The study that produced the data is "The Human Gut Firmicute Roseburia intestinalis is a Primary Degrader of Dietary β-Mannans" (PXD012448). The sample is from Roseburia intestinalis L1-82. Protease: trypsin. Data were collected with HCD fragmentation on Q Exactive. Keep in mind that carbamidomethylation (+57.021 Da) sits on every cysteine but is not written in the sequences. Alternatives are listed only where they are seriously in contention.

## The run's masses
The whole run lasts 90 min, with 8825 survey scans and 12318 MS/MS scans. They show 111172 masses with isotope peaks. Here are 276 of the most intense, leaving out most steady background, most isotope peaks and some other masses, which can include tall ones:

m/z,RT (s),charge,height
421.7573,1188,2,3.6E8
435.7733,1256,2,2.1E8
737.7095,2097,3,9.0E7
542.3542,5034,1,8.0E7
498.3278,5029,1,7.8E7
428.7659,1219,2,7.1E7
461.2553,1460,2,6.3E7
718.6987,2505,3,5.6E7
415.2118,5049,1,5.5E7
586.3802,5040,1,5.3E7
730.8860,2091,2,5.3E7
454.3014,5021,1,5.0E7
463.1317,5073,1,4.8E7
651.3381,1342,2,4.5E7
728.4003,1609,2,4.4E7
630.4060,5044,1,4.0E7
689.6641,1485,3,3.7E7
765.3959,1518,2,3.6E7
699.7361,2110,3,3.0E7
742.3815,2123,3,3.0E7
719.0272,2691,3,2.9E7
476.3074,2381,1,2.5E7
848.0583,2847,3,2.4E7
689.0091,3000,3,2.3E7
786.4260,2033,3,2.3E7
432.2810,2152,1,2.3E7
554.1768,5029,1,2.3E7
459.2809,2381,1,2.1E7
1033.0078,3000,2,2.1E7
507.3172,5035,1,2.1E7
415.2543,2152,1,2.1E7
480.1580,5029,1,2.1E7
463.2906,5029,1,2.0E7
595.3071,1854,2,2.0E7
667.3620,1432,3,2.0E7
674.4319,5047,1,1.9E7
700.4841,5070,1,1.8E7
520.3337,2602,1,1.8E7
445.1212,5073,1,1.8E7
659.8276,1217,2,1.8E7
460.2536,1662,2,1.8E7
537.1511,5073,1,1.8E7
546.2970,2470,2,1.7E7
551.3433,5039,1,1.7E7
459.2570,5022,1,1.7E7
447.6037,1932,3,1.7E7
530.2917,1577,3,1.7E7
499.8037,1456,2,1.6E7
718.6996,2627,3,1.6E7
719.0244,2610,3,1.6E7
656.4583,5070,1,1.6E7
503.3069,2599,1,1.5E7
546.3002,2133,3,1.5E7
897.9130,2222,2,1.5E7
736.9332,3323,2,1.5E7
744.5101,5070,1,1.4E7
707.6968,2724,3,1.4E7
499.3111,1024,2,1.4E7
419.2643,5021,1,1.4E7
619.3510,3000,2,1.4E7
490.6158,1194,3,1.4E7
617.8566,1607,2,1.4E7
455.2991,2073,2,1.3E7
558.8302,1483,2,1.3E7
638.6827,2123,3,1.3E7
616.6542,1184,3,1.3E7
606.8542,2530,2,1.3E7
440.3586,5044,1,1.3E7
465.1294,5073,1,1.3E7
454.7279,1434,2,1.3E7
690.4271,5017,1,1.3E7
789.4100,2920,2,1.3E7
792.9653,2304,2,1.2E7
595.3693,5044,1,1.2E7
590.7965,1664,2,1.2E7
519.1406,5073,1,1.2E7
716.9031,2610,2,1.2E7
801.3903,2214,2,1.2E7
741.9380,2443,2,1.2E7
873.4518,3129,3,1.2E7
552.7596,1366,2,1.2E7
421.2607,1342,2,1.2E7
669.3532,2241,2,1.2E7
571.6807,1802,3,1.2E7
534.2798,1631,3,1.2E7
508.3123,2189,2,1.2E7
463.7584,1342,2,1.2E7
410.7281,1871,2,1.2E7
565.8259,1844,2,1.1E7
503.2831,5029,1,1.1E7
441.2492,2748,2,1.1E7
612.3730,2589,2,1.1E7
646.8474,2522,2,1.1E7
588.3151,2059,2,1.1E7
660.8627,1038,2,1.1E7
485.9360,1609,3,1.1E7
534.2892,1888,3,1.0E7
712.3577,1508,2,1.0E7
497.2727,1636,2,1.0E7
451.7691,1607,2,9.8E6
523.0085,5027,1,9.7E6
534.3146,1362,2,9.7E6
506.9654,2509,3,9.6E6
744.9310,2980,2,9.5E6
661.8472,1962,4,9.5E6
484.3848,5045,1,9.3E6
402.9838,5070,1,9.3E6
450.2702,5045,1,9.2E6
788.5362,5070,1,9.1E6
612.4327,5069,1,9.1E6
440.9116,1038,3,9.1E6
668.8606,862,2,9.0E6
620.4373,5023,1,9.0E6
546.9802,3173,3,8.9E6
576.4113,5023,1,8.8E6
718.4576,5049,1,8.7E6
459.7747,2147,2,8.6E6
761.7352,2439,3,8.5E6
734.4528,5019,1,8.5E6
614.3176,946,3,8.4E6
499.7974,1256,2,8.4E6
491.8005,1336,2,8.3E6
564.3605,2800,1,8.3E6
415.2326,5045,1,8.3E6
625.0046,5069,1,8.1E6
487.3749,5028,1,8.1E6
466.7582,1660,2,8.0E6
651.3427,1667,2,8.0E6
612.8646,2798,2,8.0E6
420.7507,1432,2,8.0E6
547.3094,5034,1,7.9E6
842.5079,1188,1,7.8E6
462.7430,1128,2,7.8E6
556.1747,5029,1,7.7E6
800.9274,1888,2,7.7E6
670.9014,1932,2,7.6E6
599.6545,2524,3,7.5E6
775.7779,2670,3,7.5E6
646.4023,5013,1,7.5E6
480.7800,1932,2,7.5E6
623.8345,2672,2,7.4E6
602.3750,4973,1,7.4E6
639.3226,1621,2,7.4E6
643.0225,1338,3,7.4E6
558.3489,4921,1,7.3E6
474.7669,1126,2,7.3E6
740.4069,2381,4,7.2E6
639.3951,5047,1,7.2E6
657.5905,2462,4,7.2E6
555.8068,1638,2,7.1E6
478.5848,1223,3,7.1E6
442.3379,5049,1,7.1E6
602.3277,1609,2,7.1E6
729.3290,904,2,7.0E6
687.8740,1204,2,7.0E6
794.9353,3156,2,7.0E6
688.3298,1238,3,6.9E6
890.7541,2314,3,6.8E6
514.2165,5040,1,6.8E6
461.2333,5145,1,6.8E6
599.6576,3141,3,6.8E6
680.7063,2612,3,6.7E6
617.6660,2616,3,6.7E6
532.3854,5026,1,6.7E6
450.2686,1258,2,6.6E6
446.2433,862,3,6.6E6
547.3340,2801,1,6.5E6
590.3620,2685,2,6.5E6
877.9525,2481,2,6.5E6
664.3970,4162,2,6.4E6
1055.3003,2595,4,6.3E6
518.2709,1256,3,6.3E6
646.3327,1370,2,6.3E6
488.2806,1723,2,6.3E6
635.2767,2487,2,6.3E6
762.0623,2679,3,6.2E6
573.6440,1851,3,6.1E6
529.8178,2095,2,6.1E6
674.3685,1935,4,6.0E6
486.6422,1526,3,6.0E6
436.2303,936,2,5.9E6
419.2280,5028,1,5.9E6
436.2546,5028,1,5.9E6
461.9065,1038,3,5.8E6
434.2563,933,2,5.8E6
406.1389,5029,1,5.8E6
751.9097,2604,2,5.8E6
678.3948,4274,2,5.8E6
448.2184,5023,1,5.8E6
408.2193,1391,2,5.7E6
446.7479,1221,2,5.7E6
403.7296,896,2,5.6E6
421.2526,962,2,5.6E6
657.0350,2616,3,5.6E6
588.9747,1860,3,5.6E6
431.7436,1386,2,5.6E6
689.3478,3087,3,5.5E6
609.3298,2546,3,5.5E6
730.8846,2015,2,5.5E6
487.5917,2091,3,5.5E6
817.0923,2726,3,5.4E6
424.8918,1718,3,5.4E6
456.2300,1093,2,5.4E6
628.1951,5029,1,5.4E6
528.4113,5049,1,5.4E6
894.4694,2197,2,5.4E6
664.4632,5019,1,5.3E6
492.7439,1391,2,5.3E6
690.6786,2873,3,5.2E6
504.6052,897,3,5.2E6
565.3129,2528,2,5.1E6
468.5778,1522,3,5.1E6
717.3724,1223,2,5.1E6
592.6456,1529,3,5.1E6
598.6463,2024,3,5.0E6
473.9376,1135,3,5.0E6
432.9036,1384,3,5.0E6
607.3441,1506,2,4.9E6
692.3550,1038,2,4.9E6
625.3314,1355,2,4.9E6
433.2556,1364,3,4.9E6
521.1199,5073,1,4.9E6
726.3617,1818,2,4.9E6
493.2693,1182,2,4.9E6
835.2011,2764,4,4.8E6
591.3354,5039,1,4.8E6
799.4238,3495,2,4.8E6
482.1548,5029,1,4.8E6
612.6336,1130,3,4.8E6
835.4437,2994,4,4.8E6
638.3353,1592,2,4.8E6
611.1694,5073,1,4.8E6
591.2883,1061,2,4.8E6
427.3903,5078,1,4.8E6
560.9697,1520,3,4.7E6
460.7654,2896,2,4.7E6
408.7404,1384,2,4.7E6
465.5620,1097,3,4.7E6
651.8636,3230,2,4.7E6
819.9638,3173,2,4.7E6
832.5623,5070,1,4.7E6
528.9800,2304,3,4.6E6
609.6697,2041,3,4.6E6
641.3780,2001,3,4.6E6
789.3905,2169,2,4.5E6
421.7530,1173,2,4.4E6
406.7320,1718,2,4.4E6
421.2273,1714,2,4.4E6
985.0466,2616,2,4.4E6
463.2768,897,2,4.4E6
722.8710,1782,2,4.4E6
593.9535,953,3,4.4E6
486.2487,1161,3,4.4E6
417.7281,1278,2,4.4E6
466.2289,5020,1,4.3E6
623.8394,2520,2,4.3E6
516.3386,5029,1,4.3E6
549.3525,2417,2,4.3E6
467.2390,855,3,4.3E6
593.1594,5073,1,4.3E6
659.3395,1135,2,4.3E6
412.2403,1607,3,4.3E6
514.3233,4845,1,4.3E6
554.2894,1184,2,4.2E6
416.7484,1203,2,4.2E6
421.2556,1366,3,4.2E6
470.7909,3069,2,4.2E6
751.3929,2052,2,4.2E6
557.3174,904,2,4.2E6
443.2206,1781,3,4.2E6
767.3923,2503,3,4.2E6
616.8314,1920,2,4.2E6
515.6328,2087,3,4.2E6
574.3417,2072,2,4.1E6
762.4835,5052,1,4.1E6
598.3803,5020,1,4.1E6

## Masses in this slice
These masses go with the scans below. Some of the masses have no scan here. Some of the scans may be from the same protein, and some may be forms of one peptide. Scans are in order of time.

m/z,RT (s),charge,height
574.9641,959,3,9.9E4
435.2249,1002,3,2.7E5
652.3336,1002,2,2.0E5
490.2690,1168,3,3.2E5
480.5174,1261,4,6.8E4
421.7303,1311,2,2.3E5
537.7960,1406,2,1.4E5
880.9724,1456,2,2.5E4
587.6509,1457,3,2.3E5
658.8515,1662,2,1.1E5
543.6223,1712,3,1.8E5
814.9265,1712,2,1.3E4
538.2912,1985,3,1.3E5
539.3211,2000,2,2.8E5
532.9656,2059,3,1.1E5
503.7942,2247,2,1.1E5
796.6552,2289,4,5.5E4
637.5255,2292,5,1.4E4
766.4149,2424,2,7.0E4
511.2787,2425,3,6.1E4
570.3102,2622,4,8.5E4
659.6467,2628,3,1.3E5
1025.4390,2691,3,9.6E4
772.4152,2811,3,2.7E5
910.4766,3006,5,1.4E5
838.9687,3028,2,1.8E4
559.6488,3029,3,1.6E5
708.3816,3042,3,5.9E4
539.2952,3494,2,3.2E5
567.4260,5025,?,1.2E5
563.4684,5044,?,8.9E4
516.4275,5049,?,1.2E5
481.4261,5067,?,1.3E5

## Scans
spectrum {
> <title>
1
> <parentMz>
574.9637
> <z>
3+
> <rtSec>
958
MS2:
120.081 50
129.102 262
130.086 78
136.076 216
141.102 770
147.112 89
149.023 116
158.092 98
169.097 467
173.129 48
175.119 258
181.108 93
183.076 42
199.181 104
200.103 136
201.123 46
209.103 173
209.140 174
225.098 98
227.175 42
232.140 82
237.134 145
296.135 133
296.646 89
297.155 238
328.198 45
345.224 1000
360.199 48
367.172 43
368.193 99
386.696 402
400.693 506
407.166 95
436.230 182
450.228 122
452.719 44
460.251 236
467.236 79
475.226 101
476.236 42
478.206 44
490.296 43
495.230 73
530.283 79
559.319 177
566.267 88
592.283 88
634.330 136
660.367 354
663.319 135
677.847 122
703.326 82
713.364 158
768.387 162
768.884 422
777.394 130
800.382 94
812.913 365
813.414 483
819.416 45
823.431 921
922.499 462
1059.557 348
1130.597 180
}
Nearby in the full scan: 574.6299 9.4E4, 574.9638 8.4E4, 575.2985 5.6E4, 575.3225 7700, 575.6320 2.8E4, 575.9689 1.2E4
What each peak is: no assignments
Candidate sequences: unidentified

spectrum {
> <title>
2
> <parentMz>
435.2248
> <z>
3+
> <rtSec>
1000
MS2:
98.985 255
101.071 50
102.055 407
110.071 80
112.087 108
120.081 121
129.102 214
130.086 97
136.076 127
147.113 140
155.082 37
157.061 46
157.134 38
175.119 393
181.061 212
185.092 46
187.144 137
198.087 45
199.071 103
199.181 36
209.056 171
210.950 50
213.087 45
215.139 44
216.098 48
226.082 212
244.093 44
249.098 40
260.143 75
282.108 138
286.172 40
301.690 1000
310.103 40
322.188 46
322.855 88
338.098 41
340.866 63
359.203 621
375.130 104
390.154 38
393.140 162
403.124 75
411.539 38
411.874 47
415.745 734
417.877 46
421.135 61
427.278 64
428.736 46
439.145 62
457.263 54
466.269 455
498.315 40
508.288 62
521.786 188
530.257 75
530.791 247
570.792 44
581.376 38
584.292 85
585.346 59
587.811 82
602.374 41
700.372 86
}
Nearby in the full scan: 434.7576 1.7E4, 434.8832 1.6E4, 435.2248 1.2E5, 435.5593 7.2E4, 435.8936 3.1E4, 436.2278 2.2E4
What each peak is: 175.119 -> y1 +R, 602.374 -> y5, 301.690 -> y5++, 359.203 -> y6++ +D, 415.745 -> y7++ +L, 466.269 -> y8++ +T, 530.791 -> y9++ +E, 587.811 -> y10++ +N, 244.093 -> b2 +EN, 427.278 -> y3-NH3, 498.315 -> y4-NH3, 585.346 -> y5-NH3, 700.372 -> y6-NH3, 457.263 -> y8-H2O++, 521.786 -> y9-H2O++, 226.082 -> b2-H2O, 102.055 -> a1, 216.098 -> a2, 187.144 -> int TL-CO, 215.139 -> int TL, 112.087 -> imm. R-NH3
Candidate sequences:
1. ENETLDSALRR: almost certain
From: Small ribosomal subunit protein bS21 (rpsU, C7G830)

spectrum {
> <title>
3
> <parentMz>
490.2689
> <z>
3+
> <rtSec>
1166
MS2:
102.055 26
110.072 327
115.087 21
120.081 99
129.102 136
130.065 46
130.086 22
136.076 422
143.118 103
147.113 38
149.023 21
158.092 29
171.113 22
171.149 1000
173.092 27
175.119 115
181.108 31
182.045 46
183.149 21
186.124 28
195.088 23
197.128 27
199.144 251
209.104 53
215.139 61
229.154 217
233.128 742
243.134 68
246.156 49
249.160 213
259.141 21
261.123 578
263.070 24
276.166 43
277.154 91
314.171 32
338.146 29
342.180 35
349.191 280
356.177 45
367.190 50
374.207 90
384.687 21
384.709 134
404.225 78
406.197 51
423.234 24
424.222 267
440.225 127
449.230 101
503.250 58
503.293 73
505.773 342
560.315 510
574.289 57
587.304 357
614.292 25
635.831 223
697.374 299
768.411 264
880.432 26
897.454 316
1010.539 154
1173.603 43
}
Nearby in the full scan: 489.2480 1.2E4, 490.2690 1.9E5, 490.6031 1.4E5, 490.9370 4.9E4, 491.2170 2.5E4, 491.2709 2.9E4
What each peak is: 175.119 -> y1 +R, 276.166 -> y2 +T, 404.225 -> y3 +Q, 503.293 -> y4 +V, 560.315 -> y5 +G, 697.374 -> y6 +H, 349.191 -> y6++, 768.411 -> y7 +A, 384.709 -> y7++, 897.454 -> y8 +E, 449.230 -> y8++, 1010.539 -> y9 +I, 505.773 -> y9++, 1173.603 -> y10 +Y, 587.304 -> y10++, 635.831 -> y11++ +P, 424.222 -> y11+++, 199.144 -> b2 +VV, 158.092 -> y1-NH3, 259.141 -> y2-NH3, 880.432 -> y8-NH3, 440.225 -> y8-H2O++, 171.149 -> a2, 181.108 -> int AH-CO, 195.088 -> int HG, 197.128 -> int VP, 209.104 -> int AH, 215.139 -> int IE-CO, 233.128 -> int PY-CO, 243.134 -> int IE, 249.160 -> int YI-CO, 261.123 -> int PY, 277.154 -> int YI, 314.171 -> int IEA, 338.146 -> int EAH, 374.207 -> int PYI, 406.197 -> int YIE, 503.250 -> int PYIE, 574.289 -> int PYIEA, 102.055 -> imm. E, 110.072 -> imm. H, 136.076 -> imm. Y
Candidate sequences:
1. VVPYIEAHGVQTR: almost certain
From: DegT/DnrJ/EryC1/StrS aminotransferase family protein (colD, C7G9D8)

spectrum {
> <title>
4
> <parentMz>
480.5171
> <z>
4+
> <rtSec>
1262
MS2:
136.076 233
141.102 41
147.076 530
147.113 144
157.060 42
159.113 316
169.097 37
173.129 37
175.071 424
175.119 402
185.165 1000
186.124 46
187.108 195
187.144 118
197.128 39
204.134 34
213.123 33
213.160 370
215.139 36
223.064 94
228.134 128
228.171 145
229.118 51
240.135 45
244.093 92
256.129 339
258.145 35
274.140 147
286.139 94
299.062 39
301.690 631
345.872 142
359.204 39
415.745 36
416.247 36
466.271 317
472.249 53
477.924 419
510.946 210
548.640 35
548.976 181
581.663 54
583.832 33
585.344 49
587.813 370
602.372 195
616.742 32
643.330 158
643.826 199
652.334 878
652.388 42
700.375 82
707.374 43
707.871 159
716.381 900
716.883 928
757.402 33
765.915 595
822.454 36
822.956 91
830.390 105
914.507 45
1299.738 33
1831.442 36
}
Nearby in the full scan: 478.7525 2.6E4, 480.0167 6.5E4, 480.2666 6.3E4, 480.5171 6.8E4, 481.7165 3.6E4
What each peak is: 175.119 -> y1 +R, 602.372 -> y5, 301.690 -> y5++, 359.204 -> y6++ +D, 415.745 -> y7++ +L, 466.271 -> y8++ +T, 587.813 -> y10++ +NE, 652.334 -> y11++ +E, 716.381 -> y12++ +K, 477.924 -> y12+++, 765.915 -> y13++ +V, 510.946 -> y13+++, 822.454 -> y14++ +I, 548.640 -> y14+++, 581.663 -> y15+++ +V, 175.071 -> b2 +SS, 274.140 -> b3 +V, 585.344 -> y5-NH3, 700.375 -> y6-NH3, 914.507 -> y8-NH3, 643.330 -> y11-H2O++, 643.826 -> y11-NH3++, 707.374 -> y12-H2O++, 707.871 -> y12-NH3++, 757.402 -> y13-NH3++, 157.060 -> b2-H2O, 256.129 -> b3-H2O, 147.076 -> a2, 159.113 -> int SV-CO, 169.097 -> int SV-H2O, 185.165 -> int VI-CO, 187.108 -> int SV, 187.144 -> int TL-CO, 197.128 -> int TL-H2O, 213.160 -> int VI, 215.139 -> int TL, 228.171 -> int VK, 229.118 -> int LD, 240.135 -> int KE-H2O, 244.093 -> int EN, 258.145 -> int KE, 416.247 -> y7++ iso1, 548.976 -> y14+++ iso1, 716.883 -> y12++ iso1, 822.956 -> y14++ iso1
Candidate sequences:
1. SSVIVKENETLDSALRR picked at isotope +2: almost certain
From: Small ribosomal subunit protein bS21 (rpsU, C7G830)

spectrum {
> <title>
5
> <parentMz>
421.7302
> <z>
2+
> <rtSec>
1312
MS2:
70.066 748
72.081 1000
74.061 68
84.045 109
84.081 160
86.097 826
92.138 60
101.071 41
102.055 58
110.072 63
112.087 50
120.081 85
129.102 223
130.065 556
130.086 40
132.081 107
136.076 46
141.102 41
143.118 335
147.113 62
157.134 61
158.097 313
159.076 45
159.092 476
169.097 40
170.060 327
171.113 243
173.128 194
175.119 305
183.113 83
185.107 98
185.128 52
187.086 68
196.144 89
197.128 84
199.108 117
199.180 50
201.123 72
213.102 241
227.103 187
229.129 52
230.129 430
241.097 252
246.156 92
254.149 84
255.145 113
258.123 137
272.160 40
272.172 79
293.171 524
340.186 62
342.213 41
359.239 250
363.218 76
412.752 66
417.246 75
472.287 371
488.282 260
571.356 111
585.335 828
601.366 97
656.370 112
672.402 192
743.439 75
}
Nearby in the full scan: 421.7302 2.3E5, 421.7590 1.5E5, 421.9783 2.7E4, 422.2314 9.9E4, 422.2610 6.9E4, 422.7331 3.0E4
What each peak is: no assignments
Candidate sequences: unidentified
Seems to contain ions of: VATVSLPR [z=2] - 171.113 -> b2, 175.119 -> y1, 272.160 -> b3, 272.172 -> y2, 472.287 -> y4, 571.356 -> y5, 672.402 -> y6, 743.439 -> y7

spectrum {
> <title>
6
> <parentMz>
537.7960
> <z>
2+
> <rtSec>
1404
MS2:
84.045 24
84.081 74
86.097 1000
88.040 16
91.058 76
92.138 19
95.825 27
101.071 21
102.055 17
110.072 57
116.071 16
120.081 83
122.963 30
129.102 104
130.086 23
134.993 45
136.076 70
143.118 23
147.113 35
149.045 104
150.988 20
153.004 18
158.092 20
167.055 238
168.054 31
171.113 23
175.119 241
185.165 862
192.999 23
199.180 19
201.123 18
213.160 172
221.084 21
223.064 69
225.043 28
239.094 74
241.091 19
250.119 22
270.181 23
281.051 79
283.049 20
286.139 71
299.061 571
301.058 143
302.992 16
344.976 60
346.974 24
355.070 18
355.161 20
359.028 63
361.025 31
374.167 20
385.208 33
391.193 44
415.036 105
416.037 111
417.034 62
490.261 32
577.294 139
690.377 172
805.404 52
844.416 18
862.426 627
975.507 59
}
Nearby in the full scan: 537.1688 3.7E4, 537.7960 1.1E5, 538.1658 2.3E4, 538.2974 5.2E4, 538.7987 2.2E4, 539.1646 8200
What each peak is: 175.119 -> y1 +R, 391.193 -> y3 +TD, 490.261 -> y4 +V, 577.294 -> y5 +S, 690.377 -> y6 +L, 805.404 -> y7 +D, 862.426 -> y8 +G, 975.507 -> y9 +I, 213.160 -> b2 +VI, 270.181 -> b3 +G, 385.208 -> b4 +D, 158.092 -> y1-NH3, 374.167 -> y3-NH3, 844.416 -> y8-H2O, 185.165 -> a2, 143.118 -> int IG-CO, 171.113 -> int IG, 201.123 -> int LS, 286.139 -> int IGD, 86.097 -> imm. L/I, 88.040 -> imm. D
Candidate sequences:
1. VIGDLSVTDR: almost certain
From: DegT/DnrJ/EryC1/StrS aminotransferase family protein (colD, C7G9D8)

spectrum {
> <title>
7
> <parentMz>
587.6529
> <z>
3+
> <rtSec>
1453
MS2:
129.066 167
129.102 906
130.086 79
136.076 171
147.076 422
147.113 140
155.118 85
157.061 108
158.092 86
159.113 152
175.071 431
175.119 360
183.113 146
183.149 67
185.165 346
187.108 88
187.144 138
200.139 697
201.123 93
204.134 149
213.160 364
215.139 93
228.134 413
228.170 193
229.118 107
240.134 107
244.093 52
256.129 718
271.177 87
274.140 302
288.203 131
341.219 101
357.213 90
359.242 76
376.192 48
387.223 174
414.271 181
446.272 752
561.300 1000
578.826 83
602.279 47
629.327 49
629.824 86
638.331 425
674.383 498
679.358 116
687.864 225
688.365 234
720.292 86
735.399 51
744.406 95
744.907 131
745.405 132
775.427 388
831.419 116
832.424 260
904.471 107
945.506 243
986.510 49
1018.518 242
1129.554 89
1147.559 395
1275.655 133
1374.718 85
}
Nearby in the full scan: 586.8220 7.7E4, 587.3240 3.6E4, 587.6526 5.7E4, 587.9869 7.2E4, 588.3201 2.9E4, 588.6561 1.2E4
What each peak is: 175.119 -> y1 +R, 288.203 -> y2 +L, 359.242 -> y3 +A, 446.272 -> y4 +S, 561.300 -> y5 +D, 674.383 -> y6 +L, 775.427 -> y7 +T, 904.471 -> y8 +E, 1018.518 -> y9 +N, 1147.559 -> y10 +E, 1275.655 -> y11 +K, 638.331 -> y11++, 1374.718 -> y12 +V, 687.864 -> y12++, 744.406 -> y13++ +I, 175.071 -> b2 +SS, 274.140 -> b3 +V, 387.223 -> b4 +I, 986.510 -> b9, 158.092 -> y1-NH3, 271.177 -> y2-NH3, 1129.554 -> y10-H2O, 629.327 -> y11-H2O++, 679.358 -> y12-NH3++, 735.399 -> y13-H2O++, 157.061 -> b2-H2O, 256.129 -> b3-H2O, 147.076 -> a2, 159.113 -> int SV-CO, 185.165 -> int VI-CO, 187.108 -> int SV, 187.144 -> int TL-CO, 201.123 -> int LD-CO, 213.160 -> int VI, 215.139 -> int TL, 228.170 -> int VK, 229.118 -> int LD, 244.093 -> int EN, 357.213 -> int VKE, 688.365 -> y12++ iso1, 744.907 -> y13++ iso1, 745.405 -> y13++ iso2
Candidate sequences:
1. SSVIVKENETLDSALR: almost certain
From: Small ribosomal subunit protein bS21 (rpsU, C7G830)

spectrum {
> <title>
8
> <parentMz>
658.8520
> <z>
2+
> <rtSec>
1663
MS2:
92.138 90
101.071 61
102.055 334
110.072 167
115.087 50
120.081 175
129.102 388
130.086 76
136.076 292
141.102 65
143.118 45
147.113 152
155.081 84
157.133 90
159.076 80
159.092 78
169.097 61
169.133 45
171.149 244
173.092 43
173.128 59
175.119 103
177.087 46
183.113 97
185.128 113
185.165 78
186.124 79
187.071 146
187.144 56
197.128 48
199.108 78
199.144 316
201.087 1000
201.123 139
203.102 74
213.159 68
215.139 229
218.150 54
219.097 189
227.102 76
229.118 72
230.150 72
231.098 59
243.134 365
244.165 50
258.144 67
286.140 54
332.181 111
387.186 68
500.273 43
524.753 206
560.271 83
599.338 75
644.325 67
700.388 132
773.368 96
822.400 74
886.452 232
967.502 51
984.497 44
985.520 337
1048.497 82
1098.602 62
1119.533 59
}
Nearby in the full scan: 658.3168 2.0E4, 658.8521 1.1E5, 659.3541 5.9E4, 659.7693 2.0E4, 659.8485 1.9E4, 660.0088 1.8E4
What each peak is: 219.097 -> y2 +EA, 332.181 -> y3 +I, 187.071 -> b2 +GE, 286.140 -> b3 +V, 387.186 -> b4 +T, 644.325 -> b6 +KE, 773.368 -> b7 +E, 886.452 -> b8 +L, 985.520 -> b9 +V, 1098.602 -> b10 +I, 201.087 -> y2-H2O, 967.502 -> b9-H2O, 159.076 -> a2, 258.144 -> a3, 500.273 -> int KEEL, 102.055 -> imm. E
Candidate sequences:
1. GEVTKEELVIEA: almost certain
From: CysO-cysteine peptidase (mec, C7G5L7)

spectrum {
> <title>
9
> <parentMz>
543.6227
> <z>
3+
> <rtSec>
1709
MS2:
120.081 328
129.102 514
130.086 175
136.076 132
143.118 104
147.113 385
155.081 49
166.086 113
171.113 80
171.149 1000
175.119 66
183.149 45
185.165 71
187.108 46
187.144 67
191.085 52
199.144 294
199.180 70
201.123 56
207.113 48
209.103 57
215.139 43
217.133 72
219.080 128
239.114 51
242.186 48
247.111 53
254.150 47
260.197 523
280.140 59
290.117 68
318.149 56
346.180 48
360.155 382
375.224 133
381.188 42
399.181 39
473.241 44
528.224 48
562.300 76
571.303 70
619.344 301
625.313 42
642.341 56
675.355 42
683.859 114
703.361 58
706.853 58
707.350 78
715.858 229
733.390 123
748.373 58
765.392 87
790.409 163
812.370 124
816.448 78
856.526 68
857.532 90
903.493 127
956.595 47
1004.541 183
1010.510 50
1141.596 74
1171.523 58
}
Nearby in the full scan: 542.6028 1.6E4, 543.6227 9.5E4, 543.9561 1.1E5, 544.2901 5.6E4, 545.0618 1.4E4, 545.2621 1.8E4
What each peak is: 147.113 -> y1 +K, 260.197 -> y2 +L, 375.224 -> y3 +D, 619.344 -> y5 +PF, 733.390 -> y6 +N, 790.409 -> y7 +G, 903.493 -> y8 +L, 1004.541 -> y9 +T, 1141.596 -> y10 +H, 571.303 -> y10++, 642.341 -> y12++ +AA, 715.858 -> y13++ +M[Oxidation], 765.392 -> y14++ +V, 199.144 -> b2 +VV, 346.180 -> b3 +M[Oxidation], 625.313 -> b6 +AAH, 1010.510 -> b10, 129.102 -> y1-H2O, 130.086 -> y1-NH3, 242.186 -> y2-H2O, 562.300 -> y10-H2O++, 683.859 -> y13-CH4SO++, 706.853 -> y13-H2O++, 707.350 -> y13-NH3++, 171.149 -> a2, 143.118 -> int LG-CO, 171.113 -> int LG, 187.144 -> int TL-CO, 191.085 -> int M[Oxidation]A-CO, 209.103 -> int AH, 215.139 -> int TL, 219.080 -> int M[Oxidation]A, 239.114 -> int HT, 247.111 -> int VM[Oxidation], 280.140 -> int AAH, 290.117 -> int M[Oxidation]AA, 318.149 -> int VM[Oxidation]A, 360.155 -> int PFD, 381.188 -> int AAHT, 473.241 -> int PFDL, 120.081 -> imm. F
Candidate sequences:
1. VVM[Oxidation]AAHTLGNPFDLK: almost certain
From: DegT/DnrJ/EryC1/StrS aminotransferase family protein (colD, C7G9D8)

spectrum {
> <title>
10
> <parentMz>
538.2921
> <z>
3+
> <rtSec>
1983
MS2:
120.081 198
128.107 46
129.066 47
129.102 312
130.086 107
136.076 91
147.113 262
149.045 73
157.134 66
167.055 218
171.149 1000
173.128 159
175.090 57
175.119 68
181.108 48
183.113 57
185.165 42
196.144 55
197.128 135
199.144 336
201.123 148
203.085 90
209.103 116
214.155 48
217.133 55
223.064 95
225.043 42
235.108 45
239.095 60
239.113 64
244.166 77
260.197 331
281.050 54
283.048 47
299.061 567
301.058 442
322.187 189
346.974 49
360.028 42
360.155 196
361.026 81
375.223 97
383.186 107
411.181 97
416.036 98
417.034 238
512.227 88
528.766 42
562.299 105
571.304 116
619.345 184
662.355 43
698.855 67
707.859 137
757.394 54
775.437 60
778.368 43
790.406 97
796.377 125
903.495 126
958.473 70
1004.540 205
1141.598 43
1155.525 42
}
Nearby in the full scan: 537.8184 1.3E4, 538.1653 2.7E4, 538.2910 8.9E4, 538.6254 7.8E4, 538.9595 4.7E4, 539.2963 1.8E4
Against scan 9, the neutral mass is about 15.99 Da lighter. Shared peaks include that scan's y2, y3, y5, y7, y8, y9, y10 and y10++. Shifted by that mass, divided by the ion's charge: that scan's y13++ to 707.859, y14++ to 757.394.
What each peak is: 147.113 -> y1 +K, 260.197 -> y2 +L, 375.223 -> y3 +D, 619.345 -> y5 +PF, 790.406 -> y7 +GN, 903.495 -> y8 +L, 1004.540 -> y9 +T, 1141.598 -> y10 +H, 571.304 -> y10++, 707.859 -> y13++ +MAA, 757.394 -> y14++ +V, 199.144 -> b2 +VV, 129.102 -> y1-H2O, 130.086 -> y1-NH3, 562.299 -> y10-H2O++, 698.855 -> y13-H2O++, 171.149 -> a2, 175.090 -> int MA-CO, 181.108 -> int AH-CO, 203.085 -> int MA, 209.103 -> int AH, 239.113 -> int HT, 360.155 -> int PFD, 411.181 -> int MAAH, 120.081 -> imm. F
Candidate sequences:
1. VVMAAHTLGNPFDLK: almost certain
From: DegT/DnrJ/EryC1/StrS aminotransferase family protein (colD, C7G9D8)

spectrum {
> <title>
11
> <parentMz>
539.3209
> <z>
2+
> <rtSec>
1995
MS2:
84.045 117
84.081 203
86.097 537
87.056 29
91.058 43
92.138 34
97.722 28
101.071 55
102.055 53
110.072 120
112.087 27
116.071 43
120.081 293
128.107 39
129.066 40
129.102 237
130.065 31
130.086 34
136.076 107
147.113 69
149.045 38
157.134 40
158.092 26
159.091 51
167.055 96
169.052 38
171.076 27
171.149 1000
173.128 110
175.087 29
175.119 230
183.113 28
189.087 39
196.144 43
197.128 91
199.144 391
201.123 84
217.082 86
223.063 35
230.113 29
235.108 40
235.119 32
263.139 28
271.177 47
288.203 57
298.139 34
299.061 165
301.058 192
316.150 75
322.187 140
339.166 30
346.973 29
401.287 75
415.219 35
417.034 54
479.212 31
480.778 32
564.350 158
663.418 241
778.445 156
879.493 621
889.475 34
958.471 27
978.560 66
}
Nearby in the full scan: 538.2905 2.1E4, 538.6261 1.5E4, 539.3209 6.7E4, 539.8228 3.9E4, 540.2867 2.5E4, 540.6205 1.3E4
What each peak is: 175.119 -> y1 +R, 288.203 -> y2 +L, 401.287 -> y3 +L, 564.350 -> y4 +Y, 663.418 -> y5 +V, 778.445 -> y6 +D, 879.493 -> y7 +T, 978.560 -> y8 +V, 199.144 -> b2 +VV, 415.219 -> b4 +TD, 158.092 -> y1-NH3, 271.177 -> y2-NH3, 480.778 -> y8-H2O++, 171.149 -> a2, 173.128 -> int VT-CO, 183.113 -> int VT-H2O, 189.087 -> int TD-CO, 201.123 -> int VT, 217.082 -> int TD, 263.139 -> int VY, 298.139 -> int VTD-H2O, 316.150 -> int VTD, 479.212 -> int TDVY, 86.097 -> imm. L/I, 112.087 -> imm. R-NH3, 136.076 -> imm. Y
Candidate sequences:
1. VVTDVYLLR: almost certain
From: CysO-cysteine peptidase (mec, C7G5L7)

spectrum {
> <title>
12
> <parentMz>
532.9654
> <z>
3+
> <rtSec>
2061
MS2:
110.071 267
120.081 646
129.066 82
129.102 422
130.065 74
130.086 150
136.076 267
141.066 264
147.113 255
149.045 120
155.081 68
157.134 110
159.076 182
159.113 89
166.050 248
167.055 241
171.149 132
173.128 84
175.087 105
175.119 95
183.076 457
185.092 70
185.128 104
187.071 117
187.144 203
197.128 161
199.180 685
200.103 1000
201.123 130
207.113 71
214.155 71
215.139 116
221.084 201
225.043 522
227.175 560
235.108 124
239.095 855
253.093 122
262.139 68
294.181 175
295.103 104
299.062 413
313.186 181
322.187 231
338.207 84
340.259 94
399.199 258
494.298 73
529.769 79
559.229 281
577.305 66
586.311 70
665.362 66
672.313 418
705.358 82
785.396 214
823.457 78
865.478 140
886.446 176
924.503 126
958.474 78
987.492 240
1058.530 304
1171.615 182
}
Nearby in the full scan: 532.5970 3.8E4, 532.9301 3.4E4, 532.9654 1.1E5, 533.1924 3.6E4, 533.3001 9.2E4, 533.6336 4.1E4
What each peak is: 147.113 -> y1 +K, 262.139 -> y2 +D, 399.199 -> y3 +H, 559.229 -> y4 +C, 672.313 -> y5 +L, 785.396 -> y6 +I, 886.446 -> y7 +T, 987.492 -> y8 +T, 1058.530 -> y9 +A, 529.769 -> y9++, 1171.615 -> y10 +L, 586.311 -> y10++, 200.103 -> b2 +AQ, 313.186 -> b3 +I, 129.102 -> y1-H2O, 130.086 -> y1-NH3, 577.305 -> y10-H2O++, 183.076 -> b2-NH3, 340.259 -> int IIL, 110.071 -> imm. H
Candidate sequences:
1. AQIILATTILCHDK: almost certain
From: Cellulase/esterase CelE (celE, A0AAQ2UD05)

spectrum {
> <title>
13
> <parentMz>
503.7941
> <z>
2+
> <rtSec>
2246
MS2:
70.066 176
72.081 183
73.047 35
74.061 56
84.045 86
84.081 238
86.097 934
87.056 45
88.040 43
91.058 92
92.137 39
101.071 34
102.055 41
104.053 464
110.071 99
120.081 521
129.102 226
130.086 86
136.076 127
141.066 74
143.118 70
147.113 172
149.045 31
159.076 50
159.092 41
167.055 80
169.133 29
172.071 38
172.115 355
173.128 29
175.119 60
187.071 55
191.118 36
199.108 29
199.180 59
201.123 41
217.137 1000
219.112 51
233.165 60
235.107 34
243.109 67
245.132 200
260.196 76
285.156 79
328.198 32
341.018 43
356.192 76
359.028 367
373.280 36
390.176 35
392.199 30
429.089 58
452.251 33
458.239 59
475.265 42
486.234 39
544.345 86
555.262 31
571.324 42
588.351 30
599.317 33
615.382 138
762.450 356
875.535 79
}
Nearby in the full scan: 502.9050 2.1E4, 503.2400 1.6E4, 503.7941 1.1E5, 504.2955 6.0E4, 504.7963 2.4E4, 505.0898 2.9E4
What each peak is: 147.113 -> y1 +K, 260.196 -> y2 +I, 373.280 -> y3 +L, 544.345 -> y5 +GN, 615.382 -> y6 +A, 762.450 -> y7 +F, 875.535 -> y8 +L, 245.132 -> b2 +ML, 392.199 -> b3 +F, 129.102 -> y1-H2O, 130.086 -> y1-NH3, 217.137 -> a2, 172.071 -> int GN, 191.118 -> int FA-CO, 219.112 -> int FA, 243.109 -> int AGN, 285.156 -> int GNL, 356.192 -> int AGNL, 390.176 -> int FAGN, 84.081 -> imm. K-NH3, 86.097 -> imm. L/I, 87.056 -> imm. N, 104.053 -> imm. M, 120.081 -> imm. F
Candidate sequences:
1. MLFAGNLIK: almost certain
From: DegT/DnrJ/EryC1/StrS aminotransferase family protein (colD, C7G9D8)

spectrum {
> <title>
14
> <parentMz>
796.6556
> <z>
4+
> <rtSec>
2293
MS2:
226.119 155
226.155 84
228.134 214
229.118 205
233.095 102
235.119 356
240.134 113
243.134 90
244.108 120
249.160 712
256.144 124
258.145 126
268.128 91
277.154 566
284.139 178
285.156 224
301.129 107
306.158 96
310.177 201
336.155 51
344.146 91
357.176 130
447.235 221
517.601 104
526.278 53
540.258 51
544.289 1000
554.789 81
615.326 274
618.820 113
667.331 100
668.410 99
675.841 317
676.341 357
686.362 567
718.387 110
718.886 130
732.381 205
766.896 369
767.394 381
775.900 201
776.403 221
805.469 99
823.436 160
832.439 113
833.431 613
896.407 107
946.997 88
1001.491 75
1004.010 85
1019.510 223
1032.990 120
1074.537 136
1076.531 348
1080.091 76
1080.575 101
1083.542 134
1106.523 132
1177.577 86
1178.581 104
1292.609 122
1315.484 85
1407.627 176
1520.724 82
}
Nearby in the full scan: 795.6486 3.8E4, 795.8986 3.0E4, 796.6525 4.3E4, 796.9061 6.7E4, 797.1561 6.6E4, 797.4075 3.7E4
What each peak is: 310.177 -> y2 +YK, 447.235 -> y3 +H, 544.289 -> y4 +P, 615.326 -> y5 +A, 686.362 -> y6 +A, 833.431 -> y7 +F, 1019.510 -> y8 +W, 1076.531 -> y9 +G, 1177.577 -> y10 +T, 1292.609 -> y11 +D, 1407.627 -> y12 +D, 1520.724 -> y13 +L, 668.410 -> b6, 805.469 -> b7 +H, 554.789 -> b10++ +DTS, 618.820 -> b11++ +Q, 675.841 -> b13++ +GG, 732.381 -> b14++ +I, 775.900 -> b15++ +S, 517.601 -> b15+++, 832.439 -> b16++ +L, 1004.010 -> b19++ +LDD, 526.278 -> y4-H2O, 667.331 -> b13-NH3++, 766.896 -> b15-H2O++, 767.394 -> b15-NH3++, 823.436 -> b16-H2O++, 1074.537 -> b21-NH3++, 228.134 -> int LN, 229.118 -> int LD, 235.119 -> int PH, 240.134 -> int AAP, 244.108 -> int GW, 258.145 -> int GIS, 301.129 -> int HY, 306.158 -> int APH, 344.146 -> int LDD, 676.341 -> b13++ iso1, 776.403 -> b15++ iso1, 1178.581 -> y10 iso1
Candidate sequences:
1. KLNAQIHDTSQGGISLLDDTGWFAAPHYK: almost certain
From: Cellulase/esterase CelE (celE, A0AAQ2UD05)

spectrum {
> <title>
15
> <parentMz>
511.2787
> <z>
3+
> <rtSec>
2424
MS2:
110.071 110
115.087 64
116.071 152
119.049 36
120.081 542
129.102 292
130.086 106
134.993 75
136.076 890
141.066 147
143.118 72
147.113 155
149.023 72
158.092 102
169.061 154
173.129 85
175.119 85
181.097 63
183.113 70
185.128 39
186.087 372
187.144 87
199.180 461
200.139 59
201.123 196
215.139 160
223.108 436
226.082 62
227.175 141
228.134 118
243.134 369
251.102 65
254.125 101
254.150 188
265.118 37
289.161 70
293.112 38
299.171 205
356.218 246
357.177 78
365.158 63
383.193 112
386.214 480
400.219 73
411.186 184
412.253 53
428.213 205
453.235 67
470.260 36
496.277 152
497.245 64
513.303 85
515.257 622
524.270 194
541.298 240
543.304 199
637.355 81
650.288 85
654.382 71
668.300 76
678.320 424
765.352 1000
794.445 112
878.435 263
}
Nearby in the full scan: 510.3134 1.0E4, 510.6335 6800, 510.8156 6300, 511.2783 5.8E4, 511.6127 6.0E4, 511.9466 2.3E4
What each peak is: 116.071 -> y1 +P, 386.214 -> y3 +NR, 515.257 -> y4 +E, 678.320 -> y5 +Y, 765.352 -> y6 +S, 878.435 -> y7 +I, 186.087 -> b2 +AN, 299.171 -> b3 +L, 428.213 -> b4 +E, 541.298 -> b5 +L, 654.382 -> b6 +I, 497.245 -> y4-H2O, 169.061 -> b2-NH3, 411.186 -> b4-NH3, 524.270 -> b5-NH3, 637.355 -> b6-NH3, 158.092 -> a2, 400.219 -> a4, 513.303 -> a5, 173.129 -> int IS-CO, 183.113 -> int IS-H2O, 199.180 -> int LI-CO, 200.139 -> int NL-CO, 201.123 -> int IS, 215.139 -> int LE-CO, 223.108 -> int SY-CO, 227.175 -> int LI, 228.134 -> int NL, 243.134 -> int LE, 251.102 -> int SY, 265.118 -> int YE-CO, 293.112 -> int YE, 356.218 -> int LEL, 357.177 -> int NLE, 470.260 -> int NLEL, 136.076 -> imm. Y
Candidate sequences:
1. ANLELIISYENRP: almost certain
From: YARHG domain-containing protein (RIL182_04135, C7GCM8)

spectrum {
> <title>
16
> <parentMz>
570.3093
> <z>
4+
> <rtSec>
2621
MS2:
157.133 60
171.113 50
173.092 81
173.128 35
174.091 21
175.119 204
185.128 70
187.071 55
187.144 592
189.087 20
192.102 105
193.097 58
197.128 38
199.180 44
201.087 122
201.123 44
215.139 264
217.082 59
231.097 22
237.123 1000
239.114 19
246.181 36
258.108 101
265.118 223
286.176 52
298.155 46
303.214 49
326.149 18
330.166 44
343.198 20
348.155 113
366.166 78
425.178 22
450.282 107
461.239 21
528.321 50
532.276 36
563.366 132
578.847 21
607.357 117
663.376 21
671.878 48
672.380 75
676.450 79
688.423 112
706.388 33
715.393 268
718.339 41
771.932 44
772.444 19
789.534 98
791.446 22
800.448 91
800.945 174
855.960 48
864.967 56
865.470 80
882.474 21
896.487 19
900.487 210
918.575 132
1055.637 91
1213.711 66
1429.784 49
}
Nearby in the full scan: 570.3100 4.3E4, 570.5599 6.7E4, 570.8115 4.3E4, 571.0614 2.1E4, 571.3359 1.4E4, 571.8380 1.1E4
What each peak is: 175.119 -> y1 +R, 303.214 -> y2 +K, 450.282 -> y3 +F, 563.366 -> y4 +L, 676.450 -> y5 +L, 789.534 -> y6 +L, 918.575 -> y7 +E, 1055.637 -> y8 +H, 528.321 -> y8++, 578.847 -> y9++ +T, 1213.711 -> y10 +G, 607.357 -> y10++, 671.878 -> y11++ +E, 1429.784 -> y12 +S, 715.393 -> y12++, 771.932 -> y13++ +L, 800.448 -> y14++ +G, 864.967 -> y15++ +E, 900.487 -> y16++ +A, 265.118 -> b2 +TY, 366.166 -> b3 +T, 706.388 -> y12-H2O++, 791.446 -> y14-H2O++, 855.960 -> y15-H2O++, 348.155 -> b3-H2O, 461.239 -> b4-H2O, 532.276 -> b5-H2O, 718.339 -> b7-H2O, 237.123 -> a2, 157.133 -> int LA-CO, 171.113 -> int GL, 173.092 -> int AE-CO, 173.128 -> int LS-CO, 185.128 -> int LA, 187.071 -> int EG, 187.144 -> int TL-CO, 189.087 -> int SE-CO, 197.128 -> int TL-H2O, 201.087 -> int AE, 201.123 -> int LS, 215.139 -> int TL, 217.082 -> int SE, 239.114 -> int TH, 258.108 -> int AEG, 286.176 -> int TLA, 330.166 -> int LSE, 425.178 -> int EGTH, 672.380 -> y11++ iso1, 800.945 -> y14++ iso1, 865.470 -> y15++ iso1
Candidate sequences:
1. TYTLAEGLSEGTHELLLFKR: almost certain
From: Cellulase/esterase CelE (celE, A0AAQ2UD05)

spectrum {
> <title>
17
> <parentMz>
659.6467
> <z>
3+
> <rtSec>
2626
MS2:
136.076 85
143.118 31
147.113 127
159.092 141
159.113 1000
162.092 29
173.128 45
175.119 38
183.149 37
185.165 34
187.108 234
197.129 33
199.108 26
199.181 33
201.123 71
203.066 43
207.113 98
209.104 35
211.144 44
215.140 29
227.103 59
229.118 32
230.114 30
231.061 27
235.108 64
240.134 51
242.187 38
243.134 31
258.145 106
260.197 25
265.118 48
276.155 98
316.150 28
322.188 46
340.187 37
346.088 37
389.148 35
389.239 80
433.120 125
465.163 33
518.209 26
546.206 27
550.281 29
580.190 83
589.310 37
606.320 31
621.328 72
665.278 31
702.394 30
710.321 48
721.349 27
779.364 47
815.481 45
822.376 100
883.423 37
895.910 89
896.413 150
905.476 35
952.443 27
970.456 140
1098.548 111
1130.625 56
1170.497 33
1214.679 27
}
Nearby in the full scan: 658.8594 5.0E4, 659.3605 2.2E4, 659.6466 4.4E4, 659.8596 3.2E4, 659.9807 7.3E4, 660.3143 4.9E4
What each peak is: 147.113 -> y1 +K, 276.155 -> y2 +E, 389.239 -> y3 +L, 621.328 -> y5 +TM, 883.423 -> y7 +FD, 970.456 -> y8 +S, 1098.548 -> y9 +K, 606.320 -> y10++ +I, 721.349 -> y12++ +DD, 822.376 -> y14++ +SD, 895.910 -> y15++ +F, 187.108 -> b2 +SV, 258.145 -> y2-H2O, 952.443 -> y8-H2O, 159.113 -> a2, 201.123 -> int DI-CO, 203.066 -> int SD, 207.113 -> int FS-CO, 215.140 -> int LE-CO, 229.118 -> int DI, 231.061 -> int DD, 235.108 -> int FS, 242.187 -> int IK, 243.134 -> int LE, 346.088 -> int DDD, 433.120 -> int SDDD, 465.163 -> int FSDD, 896.413 -> y15++ iso1
Candidate sequences:
1. SVFSDDDIKSFDTMLEK: almost certain
From: Maltose/maltodextrin-binding protein (malX, A0AAQ2UA10)

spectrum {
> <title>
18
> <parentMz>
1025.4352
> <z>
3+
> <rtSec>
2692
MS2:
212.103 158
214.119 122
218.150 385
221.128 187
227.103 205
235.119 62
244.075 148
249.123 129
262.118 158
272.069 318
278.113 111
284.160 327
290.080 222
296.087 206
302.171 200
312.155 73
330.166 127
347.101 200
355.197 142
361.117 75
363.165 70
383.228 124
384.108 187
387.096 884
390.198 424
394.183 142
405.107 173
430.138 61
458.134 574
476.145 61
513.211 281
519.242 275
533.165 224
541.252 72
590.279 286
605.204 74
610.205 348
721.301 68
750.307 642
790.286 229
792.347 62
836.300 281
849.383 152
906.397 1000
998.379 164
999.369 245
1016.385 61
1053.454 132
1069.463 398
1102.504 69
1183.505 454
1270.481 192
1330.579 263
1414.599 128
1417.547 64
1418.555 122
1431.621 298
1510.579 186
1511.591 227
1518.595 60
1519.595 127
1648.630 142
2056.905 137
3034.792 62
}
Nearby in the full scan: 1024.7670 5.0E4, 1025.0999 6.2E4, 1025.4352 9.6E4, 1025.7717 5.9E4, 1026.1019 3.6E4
What each peak is: 218.150 -> y2 +AK, 390.198 -> y4 +GD, 519.242 -> y5 +E, 590.279 -> y6 +A, 750.307 -> y7 +C, 849.383 -> y8 +V, 906.397 -> y9 +G, 1069.463 -> y10 +Y, 1183.505 -> y11 +N, 1330.579 -> y12 +F, 1431.621 -> y13 +T, 2056.905 -> y18, 290.080 -> b2 +EC, 405.107 -> b3 +D, 476.145 -> b4 +A, 1016.385 -> b9, 1414.599 -> y13-NH3, 272.069 -> b2-H2O, 387.096 -> b3-H2O, 458.134 -> b4-H2O, 605.204 -> b5-H2O, 790.286 -> b7-H2O, 998.379 -> b9-H2O, 999.369 -> b9-NH3, 1510.579 -> b13-H2O, 212.103 -> int PN, 221.128 -> int TF-CO, 235.119 -> int HP, 249.123 -> int TF, 262.118 -> int FN, 278.113 -> int NY, 312.155 -> int DIT-H2O, 330.166 -> int DIT, 347.101 -> int CDA, 361.117 -> int CAE, 363.165 -> int TFN, 394.183 -> int NAAH, 513.211 -> int PNWD, 1511.591 -> b13-H2O iso1
Candidate sequences:
1. ECDAFNAAHPNWDITFNYGVCAEGDAK picked at isotope +2: highly likely
From: Maltose/maltodextrin-binding protein (malX, A0AAQ2UA10)

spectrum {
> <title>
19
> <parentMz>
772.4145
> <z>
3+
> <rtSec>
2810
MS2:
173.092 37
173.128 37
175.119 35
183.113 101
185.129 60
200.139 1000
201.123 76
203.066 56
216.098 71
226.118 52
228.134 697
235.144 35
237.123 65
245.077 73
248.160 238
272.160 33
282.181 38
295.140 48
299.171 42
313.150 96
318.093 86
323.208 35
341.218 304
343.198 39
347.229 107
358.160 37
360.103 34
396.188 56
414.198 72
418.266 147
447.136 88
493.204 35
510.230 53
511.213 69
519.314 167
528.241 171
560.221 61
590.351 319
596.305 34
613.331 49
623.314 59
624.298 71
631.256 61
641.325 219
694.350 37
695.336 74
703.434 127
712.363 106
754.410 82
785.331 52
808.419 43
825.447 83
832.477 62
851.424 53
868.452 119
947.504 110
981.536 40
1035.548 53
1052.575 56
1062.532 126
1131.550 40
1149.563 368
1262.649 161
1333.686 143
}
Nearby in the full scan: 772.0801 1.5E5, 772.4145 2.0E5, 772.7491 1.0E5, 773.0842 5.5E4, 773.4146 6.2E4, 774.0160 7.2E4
What each peak is: 248.160 -> y2 +TK, 347.229 -> y3 +V, 418.266 -> y4 +A, 519.314 -> y5 +T, 590.351 -> y6 +A, 703.434 -> y7 +I, 832.477 -> y8 +E, 947.504 -> y9 +D, 1062.532 -> y10 +D, 1149.563 -> y11 +S, 1262.649 -> y12 +I, 1333.686 -> y13 +A, 228.134 -> b2 +NI, 341.218 -> b3 +L, 754.410 -> b7, 868.452 -> b8 +N, 981.536 -> b9 +I, 1052.575 -> b10 +A, 201.123 -> y4-NH3++, 1131.550 -> y11-H2O, 623.314 -> y12-NH3++, 323.208 -> b3-H2O, 851.424 -> b8-NH3, 1035.548 -> b10-NH3, 200.139 -> a2, 173.092 -> int AT, 185.129 -> int IA, 203.066 -> int SD, 216.098 -> int TN, 245.077 -> int DE, 272.160 -> int AIS, 295.140 -> int PTN-H2O, 299.171 -> int NIA, 313.150 -> int PTN, 318.093 -> int SDD, 343.198 -> int ATAV, 358.160 -> int DEI, 360.103 -> int DDE, 414.198 -> int PTNT, 447.136 -> int SDDE, 528.241 -> int PTNTN, 641.325 -> int PTNTNI
Candidate sequences:
1. NILPTNTNIAISDDEIATAVTK picked at isotope +1: almost certain
From: Maltose/maltodextrin-binding protein (malX, A0AAQ2UA10)

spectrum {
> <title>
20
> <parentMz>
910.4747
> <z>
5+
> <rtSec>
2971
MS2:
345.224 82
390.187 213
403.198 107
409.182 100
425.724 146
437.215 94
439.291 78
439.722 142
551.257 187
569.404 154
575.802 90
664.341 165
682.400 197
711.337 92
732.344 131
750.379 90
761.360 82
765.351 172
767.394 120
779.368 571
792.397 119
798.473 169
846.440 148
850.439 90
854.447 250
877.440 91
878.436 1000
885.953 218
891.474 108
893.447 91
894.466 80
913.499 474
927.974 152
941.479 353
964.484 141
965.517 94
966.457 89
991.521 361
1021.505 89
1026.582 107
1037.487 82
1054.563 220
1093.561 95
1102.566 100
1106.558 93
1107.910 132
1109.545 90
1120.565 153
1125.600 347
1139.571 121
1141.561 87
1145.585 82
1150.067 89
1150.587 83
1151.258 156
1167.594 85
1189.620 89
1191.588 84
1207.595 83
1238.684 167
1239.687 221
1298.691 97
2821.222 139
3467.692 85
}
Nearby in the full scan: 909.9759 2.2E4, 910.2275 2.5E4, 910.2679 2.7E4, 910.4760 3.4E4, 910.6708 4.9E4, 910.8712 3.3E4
What each peak is: no assignments
Candidate sequences: no reliable match

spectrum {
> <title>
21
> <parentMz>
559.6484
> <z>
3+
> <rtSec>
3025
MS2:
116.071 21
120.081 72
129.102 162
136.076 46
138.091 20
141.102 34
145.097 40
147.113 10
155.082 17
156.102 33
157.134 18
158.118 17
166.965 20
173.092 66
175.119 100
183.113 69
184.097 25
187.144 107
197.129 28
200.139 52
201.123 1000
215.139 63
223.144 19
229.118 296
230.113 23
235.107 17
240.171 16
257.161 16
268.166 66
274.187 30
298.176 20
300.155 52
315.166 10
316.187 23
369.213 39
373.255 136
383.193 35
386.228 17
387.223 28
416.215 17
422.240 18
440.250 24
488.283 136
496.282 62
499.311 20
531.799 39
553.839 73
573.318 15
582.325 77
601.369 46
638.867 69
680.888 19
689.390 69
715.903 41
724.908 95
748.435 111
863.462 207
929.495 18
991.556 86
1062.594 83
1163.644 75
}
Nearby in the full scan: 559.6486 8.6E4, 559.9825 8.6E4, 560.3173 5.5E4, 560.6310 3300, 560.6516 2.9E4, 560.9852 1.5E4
What each peak is: 175.119 -> y1 +R, 274.187 -> y2 +V, 373.255 -> y3 +V, 488.283 -> y4 +D, 601.369 -> y5 +I, 748.435 -> y6 +F, 863.462 -> y7 +D, 991.556 -> y8 +K, 496.282 -> y8++, 1062.594 -> y9 +A, 531.799 -> y9++, 1163.644 -> y10 +T, 582.325 -> y10++, 638.867 -> y11++ +L, 689.390 -> y12++ +T, 724.908 -> y13++ +A, 229.118 -> b2 +DL, 300.155 -> b3 +A, 929.495 -> b9, 257.161 -> y2-NH3, 573.318 -> y10-H2O++, 715.903 -> y13-H2O++, 383.193 -> b4-H2O, 201.123 -> a2, 145.097 -> int AT-CO, 155.082 -> int AT-H2O, 173.092 -> int AT, 187.144 -> int TL-CO, 197.129 -> int TL-H2O, 200.139 -> int AK, 215.139 -> int TL, 298.176 -> int TLT-H2O, 315.166 -> int AKD, 316.187 -> int TLT, 387.223 -> int ATLT, 416.215 -> int TAKD, 120.081 -> imm. F
Candidate sequences:
1. DLATLTAKDFIDVVR: almost certain
From: Phosphomethylpyrimidine synthase (thiC, C7GEZ0)

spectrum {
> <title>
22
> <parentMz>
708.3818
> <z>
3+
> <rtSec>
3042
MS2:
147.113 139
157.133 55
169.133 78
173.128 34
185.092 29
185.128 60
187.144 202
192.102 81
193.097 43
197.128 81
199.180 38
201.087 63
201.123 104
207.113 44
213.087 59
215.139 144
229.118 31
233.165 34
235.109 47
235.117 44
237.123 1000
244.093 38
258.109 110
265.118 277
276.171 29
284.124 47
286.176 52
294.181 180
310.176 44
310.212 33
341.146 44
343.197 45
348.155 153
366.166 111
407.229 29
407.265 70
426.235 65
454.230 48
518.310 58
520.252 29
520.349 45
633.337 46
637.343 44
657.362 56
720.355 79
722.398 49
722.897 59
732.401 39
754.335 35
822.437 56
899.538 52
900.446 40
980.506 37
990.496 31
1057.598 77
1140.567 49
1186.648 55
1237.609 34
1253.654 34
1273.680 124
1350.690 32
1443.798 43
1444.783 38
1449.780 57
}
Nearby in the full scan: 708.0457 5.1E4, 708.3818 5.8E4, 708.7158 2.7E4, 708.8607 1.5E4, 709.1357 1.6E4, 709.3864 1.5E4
What each peak is: 147.113 -> y1 +K, 294.181 -> y2 +F, 407.265 -> y3 +L, 520.349 -> y4 +L, 899.538 -> y7 +HEL, 1057.598 -> y9 +GT, 1186.648 -> y10 +E, 1273.680 -> y11 +S, 637.343 -> y11++, 722.398 -> y13++ +GL, 822.437 -> y15++ +AE, 265.118 -> b2 +TY, 366.166 -> b3 +T, 276.171 -> y2-H2O, 348.155 -> b3-H2O, 237.123 -> a2, 157.133 -> int LA-CO, 173.128 -> int LS-CO, 185.128 -> int LA, 187.144 -> int TL-CO, 197.128 -> int TL-H2O, 201.087 -> int AE, 201.123 -> int LS, 215.139 -> int TL, 258.109 -> int AEG, 286.176 -> int TLA, 722.897 -> y13++ iso1
Candidate sequences:
1. TYTLAEGLSEGTHELLLFK picked at isotope +1: almost certain
From: Cellulase/esterase CelE (celE, A0AAQ2UD05)

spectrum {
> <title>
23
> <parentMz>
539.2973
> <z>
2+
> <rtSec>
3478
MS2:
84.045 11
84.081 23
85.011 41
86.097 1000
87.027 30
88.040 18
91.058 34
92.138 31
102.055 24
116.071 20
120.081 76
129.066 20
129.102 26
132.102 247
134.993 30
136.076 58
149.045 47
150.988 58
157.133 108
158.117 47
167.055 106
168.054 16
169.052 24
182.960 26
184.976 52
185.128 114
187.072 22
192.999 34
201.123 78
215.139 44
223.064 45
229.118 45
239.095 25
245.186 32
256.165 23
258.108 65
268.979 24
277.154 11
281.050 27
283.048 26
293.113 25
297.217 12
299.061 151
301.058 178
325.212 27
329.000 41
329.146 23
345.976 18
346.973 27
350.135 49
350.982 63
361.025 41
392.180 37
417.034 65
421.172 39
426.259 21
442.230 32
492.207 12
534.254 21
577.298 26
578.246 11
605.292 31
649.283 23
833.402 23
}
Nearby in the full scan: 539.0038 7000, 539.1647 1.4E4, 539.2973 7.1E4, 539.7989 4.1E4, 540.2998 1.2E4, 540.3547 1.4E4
What each peak is: 132.102 -> y1 +L, 245.186 -> y2 +I, 185.128 -> b2 +AL, 256.165 -> b3 +A, 442.230 -> b5 +GE, 605.292 -> b6 +Y, 833.402 -> b8 +ID, 157.133 -> a2, 577.298 -> a6, 129.066 -> int AG, 187.072 -> int GE, 201.123 -> int ID-CO, 229.118 -> int ID, 258.108 -> int AGE, 277.154 -> int YI, 293.113 -> int EY, 350.135 -> int GEY, 392.180 -> int YID, 421.172 -> int AGEY, 84.045 -> imm. E-H2O, 86.097 -> imm. L/I, 88.040 -> imm. D, 102.055 -> imm. E, 136.076 -> imm. Y
Candidate sequences:
1. ALAGEYIDIL: almost certain
From: Phosphomethylpyrimidine synthase (thiC, C7GEZ0)

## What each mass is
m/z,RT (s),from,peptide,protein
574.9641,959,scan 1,unknown,-
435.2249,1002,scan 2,ENETLDSALRR,rpsU
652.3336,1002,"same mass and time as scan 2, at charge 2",ENETLDSALRR,rpsU
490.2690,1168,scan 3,VVPYIEAHGVQTR,colD
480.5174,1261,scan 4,SSVIVKENETLDSALRR picked at isotope +2,rpsU
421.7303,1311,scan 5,unknown,-
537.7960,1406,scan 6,VIGDLSVTDR,colD
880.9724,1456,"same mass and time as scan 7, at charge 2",SSVIVKENETLDSALR,rpsU
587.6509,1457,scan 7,SSVIVKENETLDSALR,rpsU
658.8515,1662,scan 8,GEVTKEELVIEA,mec
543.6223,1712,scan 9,VVM[Oxidation]AAHTLGNPFDLK,colD
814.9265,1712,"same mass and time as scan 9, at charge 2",VVM[Oxidation]AAHTLGNPFDLK,colD
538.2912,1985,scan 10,VVMAAHTLGNPFDLK,colD
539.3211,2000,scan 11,VVTDVYLLR,mec
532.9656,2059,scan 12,AQIILATTILCHDK,celE
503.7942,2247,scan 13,MLFAGNLIK,colD
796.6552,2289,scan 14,KLNAQIHDTSQGGISLLDDTGWFAAPHYK,celE
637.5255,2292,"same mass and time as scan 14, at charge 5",KLNAQIHDTSQGGISLLDDTGWFAAPHYK,celE
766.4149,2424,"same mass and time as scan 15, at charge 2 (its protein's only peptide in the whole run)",ANLELIISYENRP,YARHG domain-containing protein (C7GCM8) (rests on one peptide)
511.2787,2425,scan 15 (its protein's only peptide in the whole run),ANLELIISYENRP,YARHG domain-containing protein (C7GCM8) (rests on one peptide)
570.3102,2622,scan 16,TYTLAEGLSEGTHELLLFKR,celE
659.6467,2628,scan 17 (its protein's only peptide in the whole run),SVFSDDDIKSFDTMLEK,malX (rests on one peptide)
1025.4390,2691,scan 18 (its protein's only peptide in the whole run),ECDAFNAAHPNWDITFNYGVCAEGDAK picked at isotope +2,malX (rests on one peptide)
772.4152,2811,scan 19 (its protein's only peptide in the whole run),NILPTNTNIAISDDEIATAVTK picked at isotope +1,malX (rests on one peptide)
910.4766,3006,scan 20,unknown,-
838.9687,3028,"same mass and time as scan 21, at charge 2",DLATLTAKDFIDVVR,thiC
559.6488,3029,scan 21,DLATLTAKDFIDVVR,thiC
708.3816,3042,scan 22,TYTLAEGLSEGTHELLLFK picked at isotope +1,celE
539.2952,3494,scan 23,ALAGEYIDIL,thiC
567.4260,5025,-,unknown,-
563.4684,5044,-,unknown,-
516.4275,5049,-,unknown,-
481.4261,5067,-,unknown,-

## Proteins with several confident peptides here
- Scans 2, 4 and 7: 3 peptides of Small ribosomal subunit protein bS21 (rpsU, C7G830). These scans cover residues 2-18 of its 58 residues.
- Scans 3, 6, 9, 10 and 13: 4 peptides of DegT/DnrJ/EryC1/StrS aminotransferase family protein (colD, C7G9D8). These scans cover residues 165-179, 368-389 and 405-414 of its 446 residues.
- Scans 8 and 11: 2 peptides of CysO-cysteine peptidase (mec, C7G5L7). These scans cover residues 38-46 and 126-137 of its 137 residues.
- Scans 12, 14, 16 and 22: 4 peptides of Cellulase/esterase CelE (celE, A0AAQ2UD05). These scans cover residues 78-97, 172-200 and 276-289 of its 349 residues.
- Scans 17, 18 and 19: 3 peptides of Maltose/maltodextrin-binding protein (malX, A0AAQ2UA10). These scans cover residues 95-121, 197-213 and 368-389 of its 445 residues.
- Scans 21 and 23: 2 peptides of Phosphomethylpyrimidine synthase (thiC, C7GEZ0). These scans cover residues 172-186 and 460-469 of its 469 residues.